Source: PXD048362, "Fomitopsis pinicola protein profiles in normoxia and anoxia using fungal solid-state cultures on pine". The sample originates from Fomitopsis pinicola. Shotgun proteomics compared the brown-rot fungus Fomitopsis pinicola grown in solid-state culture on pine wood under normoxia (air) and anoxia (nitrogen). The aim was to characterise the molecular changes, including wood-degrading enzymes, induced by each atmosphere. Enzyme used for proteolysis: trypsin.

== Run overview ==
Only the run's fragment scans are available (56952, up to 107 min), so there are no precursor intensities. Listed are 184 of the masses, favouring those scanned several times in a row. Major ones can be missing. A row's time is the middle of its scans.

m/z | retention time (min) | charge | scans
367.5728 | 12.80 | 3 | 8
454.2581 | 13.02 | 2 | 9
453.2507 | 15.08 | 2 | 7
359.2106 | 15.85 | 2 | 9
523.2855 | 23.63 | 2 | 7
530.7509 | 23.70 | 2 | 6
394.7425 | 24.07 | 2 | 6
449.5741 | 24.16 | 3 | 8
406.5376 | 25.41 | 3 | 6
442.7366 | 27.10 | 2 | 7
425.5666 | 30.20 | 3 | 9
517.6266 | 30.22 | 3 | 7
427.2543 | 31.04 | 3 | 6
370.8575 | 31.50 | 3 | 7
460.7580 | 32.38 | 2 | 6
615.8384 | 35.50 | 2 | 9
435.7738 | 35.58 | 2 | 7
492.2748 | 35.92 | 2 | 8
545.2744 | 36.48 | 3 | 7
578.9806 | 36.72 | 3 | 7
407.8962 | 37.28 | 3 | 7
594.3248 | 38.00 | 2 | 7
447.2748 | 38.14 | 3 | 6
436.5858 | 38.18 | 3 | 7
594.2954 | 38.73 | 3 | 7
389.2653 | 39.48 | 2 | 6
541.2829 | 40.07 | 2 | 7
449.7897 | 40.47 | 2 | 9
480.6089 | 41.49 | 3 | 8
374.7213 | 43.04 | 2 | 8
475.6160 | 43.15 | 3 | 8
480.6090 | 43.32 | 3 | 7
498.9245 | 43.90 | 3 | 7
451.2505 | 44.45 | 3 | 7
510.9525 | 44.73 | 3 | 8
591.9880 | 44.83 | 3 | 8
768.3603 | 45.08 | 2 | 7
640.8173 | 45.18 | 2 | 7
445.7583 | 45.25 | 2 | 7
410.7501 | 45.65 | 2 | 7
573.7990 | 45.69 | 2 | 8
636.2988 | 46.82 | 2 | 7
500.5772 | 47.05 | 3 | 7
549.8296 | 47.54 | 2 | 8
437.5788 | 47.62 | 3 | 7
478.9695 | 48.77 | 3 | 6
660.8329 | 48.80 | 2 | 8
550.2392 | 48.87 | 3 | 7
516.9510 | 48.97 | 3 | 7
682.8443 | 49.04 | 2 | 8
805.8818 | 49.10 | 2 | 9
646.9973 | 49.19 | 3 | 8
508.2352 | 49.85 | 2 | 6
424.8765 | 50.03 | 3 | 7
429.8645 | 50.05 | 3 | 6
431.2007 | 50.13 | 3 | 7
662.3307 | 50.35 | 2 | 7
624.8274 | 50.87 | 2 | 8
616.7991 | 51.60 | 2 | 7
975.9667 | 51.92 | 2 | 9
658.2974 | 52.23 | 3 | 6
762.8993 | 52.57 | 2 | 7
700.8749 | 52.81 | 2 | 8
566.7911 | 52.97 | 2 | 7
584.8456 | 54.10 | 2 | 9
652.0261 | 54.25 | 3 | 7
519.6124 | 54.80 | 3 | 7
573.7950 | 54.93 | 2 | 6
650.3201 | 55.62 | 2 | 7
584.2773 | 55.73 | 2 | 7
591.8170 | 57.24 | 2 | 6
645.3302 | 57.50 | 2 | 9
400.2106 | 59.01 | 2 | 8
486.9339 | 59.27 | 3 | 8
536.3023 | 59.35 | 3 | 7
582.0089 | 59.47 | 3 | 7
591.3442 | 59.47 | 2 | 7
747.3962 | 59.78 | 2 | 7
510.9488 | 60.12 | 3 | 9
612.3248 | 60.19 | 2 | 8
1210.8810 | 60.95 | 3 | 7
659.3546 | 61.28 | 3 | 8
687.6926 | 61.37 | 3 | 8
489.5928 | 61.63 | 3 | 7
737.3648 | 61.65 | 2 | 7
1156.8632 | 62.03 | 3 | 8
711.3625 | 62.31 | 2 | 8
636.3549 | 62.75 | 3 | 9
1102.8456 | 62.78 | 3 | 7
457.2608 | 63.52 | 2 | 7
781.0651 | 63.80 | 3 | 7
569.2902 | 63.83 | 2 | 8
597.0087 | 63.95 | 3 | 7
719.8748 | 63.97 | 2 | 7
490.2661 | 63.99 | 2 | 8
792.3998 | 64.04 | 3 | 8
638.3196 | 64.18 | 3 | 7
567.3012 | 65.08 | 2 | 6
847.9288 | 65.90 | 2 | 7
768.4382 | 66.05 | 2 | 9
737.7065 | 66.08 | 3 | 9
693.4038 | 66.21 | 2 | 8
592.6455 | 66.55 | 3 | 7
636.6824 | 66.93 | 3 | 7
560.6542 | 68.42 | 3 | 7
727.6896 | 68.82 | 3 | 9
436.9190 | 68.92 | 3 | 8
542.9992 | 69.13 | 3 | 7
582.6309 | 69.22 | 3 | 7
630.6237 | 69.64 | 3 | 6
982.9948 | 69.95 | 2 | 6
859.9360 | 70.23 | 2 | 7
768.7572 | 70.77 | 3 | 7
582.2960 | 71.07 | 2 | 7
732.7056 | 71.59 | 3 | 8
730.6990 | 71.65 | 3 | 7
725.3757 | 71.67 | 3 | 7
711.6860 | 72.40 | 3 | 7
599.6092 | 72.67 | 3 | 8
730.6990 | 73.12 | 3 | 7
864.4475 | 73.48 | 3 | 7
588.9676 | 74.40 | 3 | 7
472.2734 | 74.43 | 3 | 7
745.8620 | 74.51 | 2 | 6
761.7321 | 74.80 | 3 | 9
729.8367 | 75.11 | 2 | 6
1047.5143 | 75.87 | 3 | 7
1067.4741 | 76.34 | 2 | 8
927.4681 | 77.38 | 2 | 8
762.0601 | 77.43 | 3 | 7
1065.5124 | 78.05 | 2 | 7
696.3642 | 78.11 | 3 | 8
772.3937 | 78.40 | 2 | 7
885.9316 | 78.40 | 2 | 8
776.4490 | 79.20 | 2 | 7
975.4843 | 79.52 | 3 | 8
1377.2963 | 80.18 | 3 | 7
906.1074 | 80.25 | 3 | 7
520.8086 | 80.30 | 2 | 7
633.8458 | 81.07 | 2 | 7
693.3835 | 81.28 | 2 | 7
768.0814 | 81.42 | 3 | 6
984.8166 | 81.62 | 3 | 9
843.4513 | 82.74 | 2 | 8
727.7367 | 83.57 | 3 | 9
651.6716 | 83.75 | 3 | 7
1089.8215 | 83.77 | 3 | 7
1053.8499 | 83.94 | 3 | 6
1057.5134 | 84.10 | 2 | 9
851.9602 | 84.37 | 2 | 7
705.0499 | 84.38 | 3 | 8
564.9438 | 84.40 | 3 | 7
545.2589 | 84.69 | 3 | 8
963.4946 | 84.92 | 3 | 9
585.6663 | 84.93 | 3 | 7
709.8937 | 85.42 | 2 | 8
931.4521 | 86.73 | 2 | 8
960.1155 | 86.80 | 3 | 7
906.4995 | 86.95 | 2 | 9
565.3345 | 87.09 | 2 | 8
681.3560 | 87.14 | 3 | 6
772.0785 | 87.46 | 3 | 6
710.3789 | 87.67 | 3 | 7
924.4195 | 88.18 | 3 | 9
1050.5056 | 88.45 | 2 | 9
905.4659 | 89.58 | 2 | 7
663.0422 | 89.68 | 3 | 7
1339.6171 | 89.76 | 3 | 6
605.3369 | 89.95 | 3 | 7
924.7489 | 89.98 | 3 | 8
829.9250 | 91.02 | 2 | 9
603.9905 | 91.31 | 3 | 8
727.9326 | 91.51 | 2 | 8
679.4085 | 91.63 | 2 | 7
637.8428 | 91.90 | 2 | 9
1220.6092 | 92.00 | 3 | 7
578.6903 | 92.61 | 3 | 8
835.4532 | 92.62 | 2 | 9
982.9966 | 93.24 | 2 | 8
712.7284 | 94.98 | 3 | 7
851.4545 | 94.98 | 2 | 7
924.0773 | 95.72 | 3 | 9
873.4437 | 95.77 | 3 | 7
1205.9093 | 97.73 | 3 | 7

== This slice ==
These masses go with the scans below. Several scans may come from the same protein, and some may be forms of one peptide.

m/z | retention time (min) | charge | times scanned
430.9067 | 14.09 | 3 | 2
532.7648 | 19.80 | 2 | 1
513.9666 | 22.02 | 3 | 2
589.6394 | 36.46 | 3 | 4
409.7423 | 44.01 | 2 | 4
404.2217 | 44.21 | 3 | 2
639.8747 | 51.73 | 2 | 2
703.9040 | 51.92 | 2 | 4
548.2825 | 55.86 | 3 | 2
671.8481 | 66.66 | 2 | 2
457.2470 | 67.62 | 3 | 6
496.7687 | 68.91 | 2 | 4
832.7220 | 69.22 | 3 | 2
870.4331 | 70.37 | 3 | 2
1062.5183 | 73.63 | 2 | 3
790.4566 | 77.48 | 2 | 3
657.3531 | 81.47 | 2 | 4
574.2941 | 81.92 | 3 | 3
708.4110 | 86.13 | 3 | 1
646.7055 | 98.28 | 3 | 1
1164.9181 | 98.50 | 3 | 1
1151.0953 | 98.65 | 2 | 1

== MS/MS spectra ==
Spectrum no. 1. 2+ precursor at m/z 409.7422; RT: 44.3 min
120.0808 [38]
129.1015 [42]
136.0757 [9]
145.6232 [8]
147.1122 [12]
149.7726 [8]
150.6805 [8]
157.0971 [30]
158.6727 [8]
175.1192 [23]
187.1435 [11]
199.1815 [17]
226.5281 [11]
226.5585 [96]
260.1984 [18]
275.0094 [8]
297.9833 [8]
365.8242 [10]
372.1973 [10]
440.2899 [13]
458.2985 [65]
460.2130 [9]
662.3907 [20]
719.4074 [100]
Peptide candidates:
  VGGFPTLK [confident]
Matched peaks:
mz,ion
120.0808,F immonium
129.1015,a2
147.1122,y1
157.0971,b2
260.1984,y2
440.2899,y4-H2O
458.2985,y4
662.3907,y6
719.4074,y7

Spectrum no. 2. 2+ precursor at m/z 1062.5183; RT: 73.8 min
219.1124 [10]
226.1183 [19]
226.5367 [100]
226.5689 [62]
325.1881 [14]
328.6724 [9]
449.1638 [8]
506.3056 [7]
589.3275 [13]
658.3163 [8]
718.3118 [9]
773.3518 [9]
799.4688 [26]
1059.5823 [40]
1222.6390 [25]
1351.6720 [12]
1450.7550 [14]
Peptide candidates:
  AFDDPQVEYPYPIGSAQVK [probable]
Matched peaks:
mz,ion
219.1124,b2
226.1183,int. PQ
325.1881,int. PQV
449.1638,b4
589.3275,y6
773.3518,b7
799.4688,y8
1059.5823,y10
1222.6390,y11
1351.6720,y12
1450.7550,y13

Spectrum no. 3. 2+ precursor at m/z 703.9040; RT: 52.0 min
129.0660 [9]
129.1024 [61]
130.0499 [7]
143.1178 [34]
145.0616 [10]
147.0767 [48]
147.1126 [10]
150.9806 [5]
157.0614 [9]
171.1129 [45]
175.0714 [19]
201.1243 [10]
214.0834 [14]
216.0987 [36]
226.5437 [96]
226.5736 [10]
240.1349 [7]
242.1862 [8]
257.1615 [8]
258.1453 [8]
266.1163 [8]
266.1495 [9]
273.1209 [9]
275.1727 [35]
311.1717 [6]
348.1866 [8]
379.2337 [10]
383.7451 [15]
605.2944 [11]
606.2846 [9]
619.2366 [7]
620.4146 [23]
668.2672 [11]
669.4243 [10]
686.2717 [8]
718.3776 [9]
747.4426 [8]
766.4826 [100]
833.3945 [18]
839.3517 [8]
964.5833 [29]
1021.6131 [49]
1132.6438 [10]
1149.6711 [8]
Peptide candidates:
  GLSQGPTPPALLKQ [confident]
Matched peaks:
mz,ion
129.0660,y1-H2O
130.0499,y1-NH3
143.1178,a2
147.0767,y1
171.1129,b2
201.1243,int. LS
216.0987,int. SQ
240.1349,b3-H2O
242.1862,int. LK
257.1615,y2-H2O
258.1453,b3
266.1495,int. PPA
273.1209,int. SQG
275.1727,y2
379.2337,int. PPAL
383.7451,y7++
620.4146,int. PPALLK
669.4243,y6
766.4826,y7
964.5833,y9
1021.6131,y10
1132.6438,b12
1149.6711,y11

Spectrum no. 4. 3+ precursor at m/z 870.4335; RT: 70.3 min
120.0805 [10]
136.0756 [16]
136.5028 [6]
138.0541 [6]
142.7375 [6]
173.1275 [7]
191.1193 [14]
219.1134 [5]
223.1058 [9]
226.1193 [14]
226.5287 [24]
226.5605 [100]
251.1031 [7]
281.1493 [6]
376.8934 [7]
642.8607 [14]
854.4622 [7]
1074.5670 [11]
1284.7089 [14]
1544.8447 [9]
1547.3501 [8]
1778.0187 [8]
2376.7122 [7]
Compared with scan 2, the neutral mass is about 485.26 Da heavier. The peaks in common include that scan's b2. Shifted by that mass: scan 2's y6 to 1074.5670 (y10 here), y8 to 1284.7089 (y12 here), y10 to 1544.8447 (y14 here).
Peptide candidates:
  AFDDPQVEYPYPIGSAQVKDIEK [possible]
Matched peaks:
mz,ion
120.0805,F immonium
136.0756,Y immonium
191.1193,a2
219.1134,b2
642.8607,y12++
854.4622,y15++
1074.5670,y10
1284.7089,y12
1544.8447,y14

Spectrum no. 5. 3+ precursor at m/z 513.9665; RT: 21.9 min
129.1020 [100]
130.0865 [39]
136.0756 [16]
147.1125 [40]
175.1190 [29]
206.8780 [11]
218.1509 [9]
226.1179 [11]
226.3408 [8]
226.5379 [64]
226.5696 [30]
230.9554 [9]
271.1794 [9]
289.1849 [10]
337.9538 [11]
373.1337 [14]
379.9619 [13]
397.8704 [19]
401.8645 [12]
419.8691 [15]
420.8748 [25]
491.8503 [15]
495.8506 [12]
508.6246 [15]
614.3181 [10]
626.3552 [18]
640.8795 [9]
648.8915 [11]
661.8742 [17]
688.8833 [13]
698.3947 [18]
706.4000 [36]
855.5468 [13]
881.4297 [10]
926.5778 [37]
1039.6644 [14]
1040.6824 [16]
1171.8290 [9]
Peptide candidates:
  KDEQLATIRPVAAK [confident]
Matched peaks:
mz,ion
129.1020,y1-H2O
130.0865,y1-NH3
147.1125,y1
218.1509,y2
226.1179,b2-H2O
271.1794,y3-H2O
289.1849,y3
373.1337,int. DEQ
614.3181,b5
626.3552,b11++
648.8915,y12++
661.8742,b12++
688.8833,b13-NH3++
706.4000,y13++
855.5468,y8
926.5778,y9
1039.6644,y10

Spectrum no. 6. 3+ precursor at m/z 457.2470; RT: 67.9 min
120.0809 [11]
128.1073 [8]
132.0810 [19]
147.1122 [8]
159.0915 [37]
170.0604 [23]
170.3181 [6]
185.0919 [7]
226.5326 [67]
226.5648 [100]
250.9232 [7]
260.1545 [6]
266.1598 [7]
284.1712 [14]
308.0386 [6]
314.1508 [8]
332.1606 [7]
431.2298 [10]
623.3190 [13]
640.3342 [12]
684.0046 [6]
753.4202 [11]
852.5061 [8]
Peptide candidates:
  WPSFVIQDIHK [confident]
Matched peaks:
mz,ion
120.0809,F immonium
147.1122,y1
159.0915,W immonium
266.1598,y2-H2O
284.1712,y2
314.1508,int. PSF-H2O
332.1606,int. PSF
431.2298,int. PSFV
623.3190,y5-NH3
640.3342,y5
753.4202,y6

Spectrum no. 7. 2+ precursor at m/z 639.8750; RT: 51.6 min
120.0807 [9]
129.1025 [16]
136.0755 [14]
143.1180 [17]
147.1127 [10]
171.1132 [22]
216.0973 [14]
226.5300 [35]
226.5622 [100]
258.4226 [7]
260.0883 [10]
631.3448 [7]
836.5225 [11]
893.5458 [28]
Compared with scan 3, this peptide measures about 128.06 Da lighter. The peaks in common include scan 3's b2. Moved by the same mass: that scan's y2 to 147.1127 (y1 here), y9 to 836.5225 (y8 here), y10 to 893.5458 (y9 here).
Peptide candidates:
  GLSQGPTPPALLK [probable]
Matched peaks:
mz,ion
129.1025,y1-H2O
143.1180,a2
147.1127,y1
171.1132,b2
836.5225,y8
893.5458,y9

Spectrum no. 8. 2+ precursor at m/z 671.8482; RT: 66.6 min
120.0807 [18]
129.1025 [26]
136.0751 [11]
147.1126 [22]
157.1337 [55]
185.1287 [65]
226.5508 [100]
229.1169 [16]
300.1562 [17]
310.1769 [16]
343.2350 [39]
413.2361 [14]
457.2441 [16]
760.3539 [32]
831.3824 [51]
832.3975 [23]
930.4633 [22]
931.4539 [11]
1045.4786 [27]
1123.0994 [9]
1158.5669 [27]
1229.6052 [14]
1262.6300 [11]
Peptide candidates:
  IALDVASSEFYK [confident]
Matched peaks:
mz,ion
120.0807,F immonium
129.1025,y1-H2O
136.0751,Y immonium
147.1126,y1
157.1337,a2
185.1287,b2
229.1169,int. LD
300.1562,int. ALD
310.1769,y2
413.2361,b4
457.2441,y3
760.3539,y6
831.3824,y7
930.4633,y8
1045.4786,y9
1158.5669,y10
1229.6052,y11

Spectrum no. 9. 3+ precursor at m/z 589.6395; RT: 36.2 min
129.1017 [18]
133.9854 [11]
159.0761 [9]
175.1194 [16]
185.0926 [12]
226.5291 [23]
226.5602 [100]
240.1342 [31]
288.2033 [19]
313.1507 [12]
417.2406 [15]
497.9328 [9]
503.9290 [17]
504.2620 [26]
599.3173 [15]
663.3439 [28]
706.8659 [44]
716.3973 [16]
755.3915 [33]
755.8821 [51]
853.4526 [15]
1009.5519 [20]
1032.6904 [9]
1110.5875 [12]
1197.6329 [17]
Peptide candidates:
  ASVPSGASTGVHEAVELR [confident]
Matched peaks:
mz,ion
159.0761,b2
175.1194,y1
185.0926,int. PS
240.1342,b3-H2O
288.2033,y2
313.1507,int. PSGA
417.2406,y3
503.9290,y15+++
504.2620,y15+++ iso1
599.3173,y11++
663.3439,y13++
706.8659,y14++
716.3973,y6
755.3915,y15++
853.4526,y7
1009.5519,y9
1110.5875,y10
1197.6329,y11

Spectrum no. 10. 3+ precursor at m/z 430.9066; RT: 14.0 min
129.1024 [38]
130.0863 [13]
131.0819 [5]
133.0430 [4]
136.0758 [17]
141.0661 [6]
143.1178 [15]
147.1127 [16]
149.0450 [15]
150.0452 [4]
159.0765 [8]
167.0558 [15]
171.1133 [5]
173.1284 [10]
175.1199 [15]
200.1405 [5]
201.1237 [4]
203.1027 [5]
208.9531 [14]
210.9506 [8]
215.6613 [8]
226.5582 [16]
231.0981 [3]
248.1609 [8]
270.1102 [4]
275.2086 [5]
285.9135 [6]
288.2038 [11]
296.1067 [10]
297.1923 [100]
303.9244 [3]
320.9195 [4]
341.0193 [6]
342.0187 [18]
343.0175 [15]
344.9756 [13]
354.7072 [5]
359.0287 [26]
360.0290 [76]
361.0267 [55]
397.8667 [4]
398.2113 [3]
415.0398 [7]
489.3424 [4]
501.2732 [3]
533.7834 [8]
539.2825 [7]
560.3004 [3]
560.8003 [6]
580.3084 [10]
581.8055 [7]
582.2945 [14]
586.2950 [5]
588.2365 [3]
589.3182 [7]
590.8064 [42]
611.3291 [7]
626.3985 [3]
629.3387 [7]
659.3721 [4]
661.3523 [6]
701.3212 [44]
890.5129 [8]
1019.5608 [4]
Peptide candidates:
  LGTETYHTLKK [possible]
  IGTETYHTLKK [possible]
Mass alone cannot separate the I and L versions.
Matched peaks, taking the likeliest candidate:
mz,ion
129.1024,y1-H2O
130.0863,y1-NH3
136.0758,Y immonium
143.1178,a2
147.1127,y1
171.1133,b2
275.2086,y2
489.3424,y4
501.2732,y8-H2O++
560.8003,y9++
580.3084,y10-H2O++
589.3182,y10++
626.3985,y5
890.5129,y7
1019.5608,y8

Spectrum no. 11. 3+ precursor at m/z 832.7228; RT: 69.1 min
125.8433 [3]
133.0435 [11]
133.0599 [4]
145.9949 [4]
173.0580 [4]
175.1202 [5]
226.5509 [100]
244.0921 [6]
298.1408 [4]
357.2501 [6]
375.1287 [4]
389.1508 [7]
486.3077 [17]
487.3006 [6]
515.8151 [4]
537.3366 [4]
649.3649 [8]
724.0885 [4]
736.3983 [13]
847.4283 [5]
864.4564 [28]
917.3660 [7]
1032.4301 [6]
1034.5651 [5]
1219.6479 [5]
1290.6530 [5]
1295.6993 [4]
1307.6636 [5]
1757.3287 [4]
Peptide candidates:
  IDC[+57.0215]VDQADLC[+57.0215]SANGIQSYPTLR [probable]
Matched peaks:
mz,ion
133.0435,C(cam) immonium
175.1202,y1
389.1508,b3
486.3077,y4
649.3649,y5
736.3983,y6
847.4283,y7-NH3
864.4564,y7
917.3660,b8
1034.5651,y9
1219.6479,y11

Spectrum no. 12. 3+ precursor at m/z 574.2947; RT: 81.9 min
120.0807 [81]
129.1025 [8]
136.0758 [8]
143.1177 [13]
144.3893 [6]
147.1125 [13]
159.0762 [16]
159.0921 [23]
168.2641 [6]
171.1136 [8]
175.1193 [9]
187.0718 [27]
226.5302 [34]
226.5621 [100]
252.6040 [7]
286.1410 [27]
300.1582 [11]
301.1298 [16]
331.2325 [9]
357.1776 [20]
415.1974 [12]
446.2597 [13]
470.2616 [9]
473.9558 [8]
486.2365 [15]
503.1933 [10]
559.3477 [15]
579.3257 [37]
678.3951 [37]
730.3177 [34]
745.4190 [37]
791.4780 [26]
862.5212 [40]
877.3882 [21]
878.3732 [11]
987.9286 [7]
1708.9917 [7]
Peptide candidates:
  YHSDINFVWIDAIK [confident]
Matched peaks:
mz,ion
120.0807,F immonium
129.1025,y1-H2O
136.0758,Y immonium
147.1125,y1
159.0921,W immonium
300.1582,int. IDA
301.1298,b2
331.2325,y3
415.1974,int. WID
446.2597,y4
486.2365,int. WIDA
503.1933,b4
559.3477,y5
730.3177,b6
745.4190,y6
877.3882,b7

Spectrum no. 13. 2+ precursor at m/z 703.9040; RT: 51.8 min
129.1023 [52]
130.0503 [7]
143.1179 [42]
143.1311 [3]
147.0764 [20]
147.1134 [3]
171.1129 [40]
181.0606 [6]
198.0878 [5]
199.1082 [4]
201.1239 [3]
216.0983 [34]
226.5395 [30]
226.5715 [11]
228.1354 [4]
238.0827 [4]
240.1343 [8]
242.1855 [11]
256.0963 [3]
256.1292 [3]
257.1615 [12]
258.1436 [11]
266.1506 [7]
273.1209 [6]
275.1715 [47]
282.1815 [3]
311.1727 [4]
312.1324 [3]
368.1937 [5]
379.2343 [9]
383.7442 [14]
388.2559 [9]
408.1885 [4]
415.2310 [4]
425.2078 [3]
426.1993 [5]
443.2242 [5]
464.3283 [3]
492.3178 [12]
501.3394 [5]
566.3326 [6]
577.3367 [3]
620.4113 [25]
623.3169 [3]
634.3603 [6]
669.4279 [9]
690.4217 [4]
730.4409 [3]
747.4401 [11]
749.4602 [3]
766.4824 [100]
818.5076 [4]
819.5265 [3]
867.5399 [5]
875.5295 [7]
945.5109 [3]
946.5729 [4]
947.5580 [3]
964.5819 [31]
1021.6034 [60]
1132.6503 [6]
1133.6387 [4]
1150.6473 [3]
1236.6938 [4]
The same precursor as scan 3 and at about the same time. Recurring here: that scan's b3, y1, y2, y6, y7, y7++, y9 and y10.
Peptide candidates:
  GLSQGPTPPALLKQ [confident]
Matched peaks:
mz,ion
130.0503,y1-NH3
143.1179,a2
147.0764,y1
171.1129,b2
198.0878,int. SQ-H2O
199.1082,int. PT
201.1239,int. LS
216.0983,int. SQ
240.1343,b3-H2O
242.1855,int. LK
256.1292,int. GPT
257.1615,y2-H2O
258.1436,b3
266.1506,int. PPA
273.1209,int. SQG
275.1715,y2
282.1815,int. PAL
368.1937,b4-H2O
379.2343,int. PPAL
383.7442,y7++
388.2559,y3
415.2310,a5
426.1993,b5-NH3
443.2242,b5
492.3178,int. PPALL
501.3394,y4
566.3326,y11-H2O++
577.3367,int. PTPPAL
620.4113,int. PPALLK
623.3169,b7-H2O
669.4279,y6
749.4602,y7-NH3
766.4824,y7
946.5729,y9-H2O
947.5580,y9-NH3
964.5819,y9
1021.6034,y10
1236.6938,y12

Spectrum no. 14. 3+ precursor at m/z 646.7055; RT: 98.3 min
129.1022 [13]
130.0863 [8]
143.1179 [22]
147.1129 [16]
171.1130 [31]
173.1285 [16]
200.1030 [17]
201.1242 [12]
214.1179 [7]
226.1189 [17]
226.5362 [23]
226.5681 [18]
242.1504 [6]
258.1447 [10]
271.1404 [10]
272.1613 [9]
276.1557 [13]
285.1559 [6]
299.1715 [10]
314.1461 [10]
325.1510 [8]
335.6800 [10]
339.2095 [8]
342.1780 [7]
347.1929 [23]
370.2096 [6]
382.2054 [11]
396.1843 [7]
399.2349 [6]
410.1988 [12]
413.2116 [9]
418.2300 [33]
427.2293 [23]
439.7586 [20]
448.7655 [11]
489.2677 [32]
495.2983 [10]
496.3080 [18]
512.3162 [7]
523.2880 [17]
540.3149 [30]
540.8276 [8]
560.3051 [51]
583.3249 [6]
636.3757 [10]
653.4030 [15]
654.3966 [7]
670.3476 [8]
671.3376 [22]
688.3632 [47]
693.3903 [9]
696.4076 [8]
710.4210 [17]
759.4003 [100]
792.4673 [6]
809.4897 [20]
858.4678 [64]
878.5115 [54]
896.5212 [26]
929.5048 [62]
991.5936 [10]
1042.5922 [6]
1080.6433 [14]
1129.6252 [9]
Peptide candidates:
  LGANAILGVSIAVAQAAAAEK [confident]
Matched peaks:
mz,ion
129.1022,y1-H2O
130.0863,y1-NH3
143.1179,a2
147.1129,y1
171.1130,b2
173.1285,int. SI-CO
200.1030,int. AQ
201.1242,int. SI
214.1179,int. AAA
242.1504,b3
258.1447,y2-H2O
271.1404,int. AQA
272.1613,int. SIA
276.1557,y2
285.1559,int. AAAA
299.1715,int. NAI
314.1461,int. GANA
335.6800,y7-H2O++
342.1780,int. AQAA
347.1929,y3
370.2096,int. ANAI
399.2349,a5
418.2300,y4
427.2293,b5
489.2677,y5
512.3162,a6
523.2880,b6-NH3
540.3149,b6
560.3051,y6
636.3757,b7-NH3
653.4030,b7
670.3476,y7-H2O
671.3376,y7-NH3
688.3632,y7
693.3903,b8-NH3
710.4210,b8
759.4003,y8
792.4673,b9-NH3
809.4897,b9
858.4678,y9
878.5115,b10-H2O
896.5212,b10
929.5048,y10
991.5936,b11-H2O
1042.5922,y11
1080.6433,b12
1129.6252,y12

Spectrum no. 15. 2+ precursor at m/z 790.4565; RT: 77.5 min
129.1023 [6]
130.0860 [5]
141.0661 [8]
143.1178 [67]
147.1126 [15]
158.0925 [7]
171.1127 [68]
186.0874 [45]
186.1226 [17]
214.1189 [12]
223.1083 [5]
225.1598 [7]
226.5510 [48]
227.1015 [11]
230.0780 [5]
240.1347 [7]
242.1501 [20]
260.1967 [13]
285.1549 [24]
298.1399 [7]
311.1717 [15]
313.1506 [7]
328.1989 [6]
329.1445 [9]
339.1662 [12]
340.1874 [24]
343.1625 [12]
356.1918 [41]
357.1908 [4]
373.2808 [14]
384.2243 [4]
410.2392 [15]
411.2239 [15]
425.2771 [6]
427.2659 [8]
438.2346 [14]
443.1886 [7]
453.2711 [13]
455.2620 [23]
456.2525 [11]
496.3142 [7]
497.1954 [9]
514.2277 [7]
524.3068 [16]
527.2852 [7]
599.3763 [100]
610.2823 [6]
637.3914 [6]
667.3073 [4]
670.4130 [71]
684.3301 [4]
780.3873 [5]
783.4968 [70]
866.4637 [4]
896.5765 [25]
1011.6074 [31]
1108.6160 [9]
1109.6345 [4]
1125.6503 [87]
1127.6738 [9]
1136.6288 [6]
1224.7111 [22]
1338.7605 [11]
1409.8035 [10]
Peptide candidates:
  AVANVNDIIAPELIK [confident]
Matched peaks:
mz,ion
129.1023,y1-H2O
130.0860,y1-NH3
143.1178,a2
147.1126,y1
158.0925,int. AN-CO
171.1127,b2
186.0874,int. AN
186.1226,int. NV-CO
214.1189,int. NV
227.1015,int. PE
230.0780,int. ND
242.1501,b3
260.1967,y2
285.1549,int. VAN
298.1399,int. APE
328.1989,a4
329.1445,int. VND
339.1662,b4-NH3
340.1874,int. PEL
343.1625,int. NDI
356.1918,b4
373.2808,y3
384.2243,int. VANV
411.2239,int. IAPE
427.2659,a5
438.2346,b5-NH3
443.1886,int. NVND
453.2711,int. PELI
455.2620,b5
599.3763,y5
667.3073,b7-NH3
670.4130,y6
684.3301,b7
780.3873,b8-NH3
783.4968,y7
896.5765,y8
1011.6074,y9
1108.6160,y10-NH3
1125.6503,y10
1224.7111,y11
1338.7605,y12
1409.8035,y13

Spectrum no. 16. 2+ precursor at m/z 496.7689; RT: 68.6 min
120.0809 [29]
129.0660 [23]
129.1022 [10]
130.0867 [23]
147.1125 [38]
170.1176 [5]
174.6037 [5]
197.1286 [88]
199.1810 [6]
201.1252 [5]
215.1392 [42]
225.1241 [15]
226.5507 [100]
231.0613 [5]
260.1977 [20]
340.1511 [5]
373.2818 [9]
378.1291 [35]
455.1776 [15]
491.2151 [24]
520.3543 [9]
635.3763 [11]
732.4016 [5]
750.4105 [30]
Peptide candidates:
  EIDDFLIK [confident]
Matched peaks:
mz,ion
120.0809,F immonium
129.1022,y1-H2O
130.0867,y1-NH3
147.1125,y1
215.1392,a2
225.1241,b2-H2O
231.0613,int. DD
260.1977,y2
340.1511,b3-H2O
373.2818,y3
378.1291,int. DDF
455.1776,b4-H2O
491.2151,int. IDDF
520.3543,y4
635.3763,y5
732.4016,y6-H2O
750.4105,y6

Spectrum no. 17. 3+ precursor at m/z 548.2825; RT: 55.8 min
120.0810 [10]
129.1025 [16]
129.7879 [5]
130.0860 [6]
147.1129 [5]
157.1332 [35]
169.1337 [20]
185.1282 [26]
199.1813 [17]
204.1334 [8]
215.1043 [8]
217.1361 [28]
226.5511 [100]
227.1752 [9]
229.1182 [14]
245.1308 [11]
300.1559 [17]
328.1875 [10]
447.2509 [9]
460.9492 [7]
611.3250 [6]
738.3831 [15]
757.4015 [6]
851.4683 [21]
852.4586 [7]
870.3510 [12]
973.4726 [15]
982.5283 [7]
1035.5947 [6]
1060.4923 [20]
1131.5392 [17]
Relative to scan 8, this peptide measures about 300.14 Da heavier. Shared peaks include that scan's b2 and y1. Shifted by that mass: that scan's y6 to 1060.4923 (y9 here), y7 to 1131.5392 (y10 here).
Peptide candidates:
  IALDVASSEFYKDGK [confident]
Matched peaks:
mz,ion
120.0810,F immonium
129.1025,y1-H2O
130.0860,y1-NH3
147.1129,y1
157.1332,a2
185.1282,b2
204.1334,y2
300.1559,int. ALD
328.1875,int. LDV
447.2509,y4
757.4015,b8
973.4726,y8
1060.4923,y9
1131.5392,y10

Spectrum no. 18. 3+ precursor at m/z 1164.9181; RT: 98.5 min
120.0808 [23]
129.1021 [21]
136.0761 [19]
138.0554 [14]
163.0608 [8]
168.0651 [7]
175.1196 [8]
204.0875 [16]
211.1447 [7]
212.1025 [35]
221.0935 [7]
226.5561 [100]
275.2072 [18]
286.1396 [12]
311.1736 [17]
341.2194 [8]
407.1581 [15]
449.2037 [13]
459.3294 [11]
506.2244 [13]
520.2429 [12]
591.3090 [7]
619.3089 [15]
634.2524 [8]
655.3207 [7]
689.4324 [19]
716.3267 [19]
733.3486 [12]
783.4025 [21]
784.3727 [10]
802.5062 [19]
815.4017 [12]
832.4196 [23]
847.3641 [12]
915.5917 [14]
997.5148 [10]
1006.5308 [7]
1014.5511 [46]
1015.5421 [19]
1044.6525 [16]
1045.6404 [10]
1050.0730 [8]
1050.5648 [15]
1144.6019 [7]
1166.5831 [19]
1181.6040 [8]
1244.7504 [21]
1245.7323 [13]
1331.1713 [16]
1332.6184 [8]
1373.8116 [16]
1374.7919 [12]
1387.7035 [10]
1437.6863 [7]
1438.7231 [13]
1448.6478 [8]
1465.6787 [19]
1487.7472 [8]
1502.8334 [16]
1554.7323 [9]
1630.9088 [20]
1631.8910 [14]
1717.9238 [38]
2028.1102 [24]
Peptide candidates:
  YGIDAVNVGDEGGFAPNVSGAEESLELLTEAIKK [confident]
Matched peaks:
mz,ion
120.0808,F immonium
129.1021,y1-H2O
136.0761,Y immonium
212.1025,int. PN
221.0935,b2
275.2072,y2
286.1396,int. GID
311.1736,int. PNV
449.2037,b4
459.3294,y4
520.2429,b5
619.3089,b6
689.4324,y6
716.3267,b7-NH3
733.3486,b7
802.5062,y7
815.4017,b8-NH3
832.4196,b8
915.5917,y8
1014.5511,y19++
1050.0730,y20++
1244.7504,y11
1331.1713,y26++
1373.8116,y12
1448.6478,b15-NH3
1465.6787,b15
1502.8334,y13
1630.9088,y15
1717.9238,y16
2028.1102,y19

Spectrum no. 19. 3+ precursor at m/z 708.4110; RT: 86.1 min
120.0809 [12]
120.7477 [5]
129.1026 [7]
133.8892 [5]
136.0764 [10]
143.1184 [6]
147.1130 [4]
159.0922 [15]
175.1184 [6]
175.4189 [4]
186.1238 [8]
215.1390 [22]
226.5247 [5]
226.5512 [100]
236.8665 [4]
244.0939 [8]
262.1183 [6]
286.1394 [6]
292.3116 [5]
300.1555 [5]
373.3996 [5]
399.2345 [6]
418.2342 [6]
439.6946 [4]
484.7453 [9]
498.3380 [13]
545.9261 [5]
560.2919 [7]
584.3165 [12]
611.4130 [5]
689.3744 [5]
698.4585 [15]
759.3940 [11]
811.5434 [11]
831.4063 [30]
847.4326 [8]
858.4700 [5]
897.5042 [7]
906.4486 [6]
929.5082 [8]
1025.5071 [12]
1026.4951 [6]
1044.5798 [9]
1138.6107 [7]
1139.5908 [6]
Against scan 14, the neutral mass is about 185.12 Da heavier. Shared peaks include that scan's y1, y4, y8, y9 and y10.
Peptide candidates:
  GKLGANAILGVSIAVAQAAAAEK [probable]
Matched peaks:
mz,ion
129.1026,y1-H2O
147.1130,y1
186.1238,b2
418.2342,y4
759.3940,y8
858.4700,y9
929.5082,y10

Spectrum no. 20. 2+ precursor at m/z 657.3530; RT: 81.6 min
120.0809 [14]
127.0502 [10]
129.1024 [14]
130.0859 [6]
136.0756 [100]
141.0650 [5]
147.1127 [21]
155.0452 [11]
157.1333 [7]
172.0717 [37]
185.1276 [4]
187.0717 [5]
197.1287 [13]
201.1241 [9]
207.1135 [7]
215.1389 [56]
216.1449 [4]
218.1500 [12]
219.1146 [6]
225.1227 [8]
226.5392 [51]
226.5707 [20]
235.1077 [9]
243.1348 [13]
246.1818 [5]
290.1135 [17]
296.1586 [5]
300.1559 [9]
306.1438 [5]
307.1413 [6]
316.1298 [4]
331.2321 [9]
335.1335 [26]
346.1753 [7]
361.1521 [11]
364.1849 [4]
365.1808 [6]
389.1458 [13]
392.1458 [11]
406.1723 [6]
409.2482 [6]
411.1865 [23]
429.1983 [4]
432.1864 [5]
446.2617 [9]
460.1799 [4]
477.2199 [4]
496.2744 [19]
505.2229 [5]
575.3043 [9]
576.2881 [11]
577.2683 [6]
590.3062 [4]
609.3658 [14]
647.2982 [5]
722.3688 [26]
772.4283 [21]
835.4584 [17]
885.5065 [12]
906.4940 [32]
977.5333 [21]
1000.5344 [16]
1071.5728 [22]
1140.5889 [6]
Peptide candidates:
  ELADLYLSYVK [confident]
Matched peaks:
mz,ion
129.1024,y1-H2O
130.0859,y1-NH3
136.0756,Y immonium
147.1127,y1
215.1389,a2
216.1449,a2 iso1
225.1227,b2-H2O
243.1348,b2
246.1818,y2
296.1586,b3-H2O
300.1559,int. LAD
346.1753,int. YLS-H2O
364.1849,int. YLS
409.2482,y3
411.1865,b4-H2O
429.1983,b4
496.2744,y4
609.3658,y5
772.4283,y6
885.5065,y7
1000.5344,y8
1071.5728,y9
Looks chimeric with: GNYAALFEDLAK, 2+, precursor 656.33. Ions: b2 172.0717, y2 218.1500, y3 331.2321, b3 335.1335, b4 406.1723, y4 446.2617, y5 575.3043, y6 722.3688, y7 835.4584, y8 906.4940, y9 977.5333, y10 1140.5889

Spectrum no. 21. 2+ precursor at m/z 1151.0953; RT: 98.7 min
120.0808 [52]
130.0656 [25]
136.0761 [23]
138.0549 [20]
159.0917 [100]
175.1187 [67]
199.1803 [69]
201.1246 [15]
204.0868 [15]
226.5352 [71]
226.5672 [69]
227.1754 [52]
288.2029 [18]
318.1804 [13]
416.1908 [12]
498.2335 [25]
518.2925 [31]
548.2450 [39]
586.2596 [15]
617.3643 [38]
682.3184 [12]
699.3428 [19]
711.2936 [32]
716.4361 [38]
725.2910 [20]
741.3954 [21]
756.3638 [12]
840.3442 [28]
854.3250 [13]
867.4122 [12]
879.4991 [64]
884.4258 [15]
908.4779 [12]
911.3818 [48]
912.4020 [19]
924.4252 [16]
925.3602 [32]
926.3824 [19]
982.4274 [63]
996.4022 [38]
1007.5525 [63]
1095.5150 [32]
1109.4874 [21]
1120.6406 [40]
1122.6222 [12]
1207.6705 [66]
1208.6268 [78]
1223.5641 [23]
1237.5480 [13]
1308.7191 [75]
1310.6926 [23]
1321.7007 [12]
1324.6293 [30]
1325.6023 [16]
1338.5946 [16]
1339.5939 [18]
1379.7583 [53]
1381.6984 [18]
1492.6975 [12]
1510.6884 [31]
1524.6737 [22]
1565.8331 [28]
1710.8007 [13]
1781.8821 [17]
Peptide candidates:
  LAFQEFMLLPTGASSFTEALK [possible]
Matched peaks:
mz,ion
120.0808,F immonium
867.4122,b7
1208.6268,y12
1321.7007,y13
1565.8331,y15

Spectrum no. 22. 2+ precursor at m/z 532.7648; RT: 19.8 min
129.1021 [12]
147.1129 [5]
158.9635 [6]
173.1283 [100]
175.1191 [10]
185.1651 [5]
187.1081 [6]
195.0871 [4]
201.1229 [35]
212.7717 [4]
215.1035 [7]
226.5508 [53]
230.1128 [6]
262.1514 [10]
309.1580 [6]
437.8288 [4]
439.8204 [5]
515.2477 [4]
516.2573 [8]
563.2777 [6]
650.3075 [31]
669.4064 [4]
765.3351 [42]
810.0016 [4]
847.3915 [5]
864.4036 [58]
Peptide candidates:
  SIVDSTAESR [confident]
Matched peaks:
mz,ion
173.1283,a2
175.1191,y1
187.1081,int. VD-CO
201.1229,b2
215.1035,int. VD
262.1514,y2
563.2777,y5
650.3075,y6
765.3351,y7
864.4036,y8

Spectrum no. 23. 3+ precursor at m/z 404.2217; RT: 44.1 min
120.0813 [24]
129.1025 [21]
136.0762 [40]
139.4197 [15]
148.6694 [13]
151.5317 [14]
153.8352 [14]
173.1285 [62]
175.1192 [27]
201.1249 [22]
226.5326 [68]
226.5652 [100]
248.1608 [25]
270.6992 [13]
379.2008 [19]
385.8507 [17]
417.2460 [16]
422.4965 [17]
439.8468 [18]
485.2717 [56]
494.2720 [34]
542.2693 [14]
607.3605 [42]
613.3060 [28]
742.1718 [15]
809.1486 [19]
Peptide candidates:
  KADGIIAYMTK [confident]
Matched peaks:
mz,ion
129.1025,y1-H2O
136.0762,Y immonium
248.1608,y2
379.2008,y3
485.2717,b5
542.2693,y4
613.3060,y5

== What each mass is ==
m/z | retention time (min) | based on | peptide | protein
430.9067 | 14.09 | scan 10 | LGTETYHTLKK (I or L uncertain) | phosphopyruvate hydratase (S8F7G9)
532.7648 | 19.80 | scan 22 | SIVDSTAESR | Uncharacterized protein (S8DR29)
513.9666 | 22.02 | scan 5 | KDEQLATIRPVAAK | protein disulfide-isomerase (S8EKF3)
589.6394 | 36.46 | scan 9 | ASVPSGASTGVHEAVELR | phosphopyruvate hydratase (S8F7G9)
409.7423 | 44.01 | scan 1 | VGGFPTLK | protein disulfide-isomerase (S8EKF3)
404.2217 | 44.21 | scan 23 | KADGIIAYMTK | protein disulfide-isomerase (S8EKF3)
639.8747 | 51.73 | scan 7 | GLSQGPTPPALLK | phosphopyruvate hydratase (S8F7G9)
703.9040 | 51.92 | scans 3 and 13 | GLSQGPTPPALLKQ | phosphopyruvate hydratase (S8F7G9)
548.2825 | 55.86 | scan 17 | IALDVASSEFYKDGK | phosphopyruvate hydratase (S8F7G9)
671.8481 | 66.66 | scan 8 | IALDVASSEFYK | phosphopyruvate hydratase (S8F7G9)
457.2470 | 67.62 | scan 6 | WPSFVIQDIHK | protein disulfide-isomerase (S8EKF3)
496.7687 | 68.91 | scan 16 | EIDDFLIK | phosphopyruvate hydratase (S8F7G9)
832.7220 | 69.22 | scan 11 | IDC[+57.0215]VDQADLC[+57.0215]SANGIQSYPTLR | protein disulfide-isomerase (S8EKF3)
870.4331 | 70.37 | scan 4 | AFDDPQVEYPYPIGSAQVKDIEK (uncertain) | protein disulfide-isomerase (S8EKF3), if the peptide is right
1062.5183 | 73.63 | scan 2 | AFDDPQVEYPYPIGSAQVK | protein disulfide-isomerase (S8EKF3)
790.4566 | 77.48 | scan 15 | AVANVNDIIAPELIK | phosphopyruvate hydratase (S8F7G9)
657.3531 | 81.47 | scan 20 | ELADLYLSYVK | phosphopyruvate hydratase (S8F7G9)
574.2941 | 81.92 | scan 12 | YHSDINFVWIDAIK | protein disulfide-isomerase (S8EKF3)
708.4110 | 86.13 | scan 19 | GKLGANAILGVSIAVAQAAAAEK | phosphopyruvate hydratase (S8F7G9)
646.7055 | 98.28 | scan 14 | LGANAILGVSIAVAQAAAAEK | phosphopyruvate hydratase (S8F7G9)
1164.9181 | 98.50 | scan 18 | YGIDAVNVGDEGGFAPNVSGAEESLELLTEAIKK | phosphopyruvate hydratase (S8F7G9)
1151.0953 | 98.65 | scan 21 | LAFQEFMLLPTGASSFTEALK (uncertain) | phosphopyruvate hydratase (S8F7G9), if the peptide is right

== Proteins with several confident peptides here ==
- Scans 1, 2, 5, 6, 11, 12 and 23: 7 peptides of protein disulfide-isomerase (FOMPIDRAFT_1022334, S8EKF3, Fomitopsis schrenkii). These scans cover residues 79-100, 115-125, 202-220, 264-291, 306-316 and 434-441 of its 500 residues. Scan 4 may belong here too.
- Scans 3, 7, 8, 9, 10, 13, 14, 15, 16, 17, 18, 19 and 20: 12 peptides of phosphopyruvate hydratase (FOMPIDRAFT_1026101, S8F7G9, Fomitopsis schrenkii). These scans cover residues 33-50, 65-79, 89-96, 104-126, 185-195, 201-234, 243-257, 277-287 and 429-442 of its 442 residues. Scan 21 may belong here too.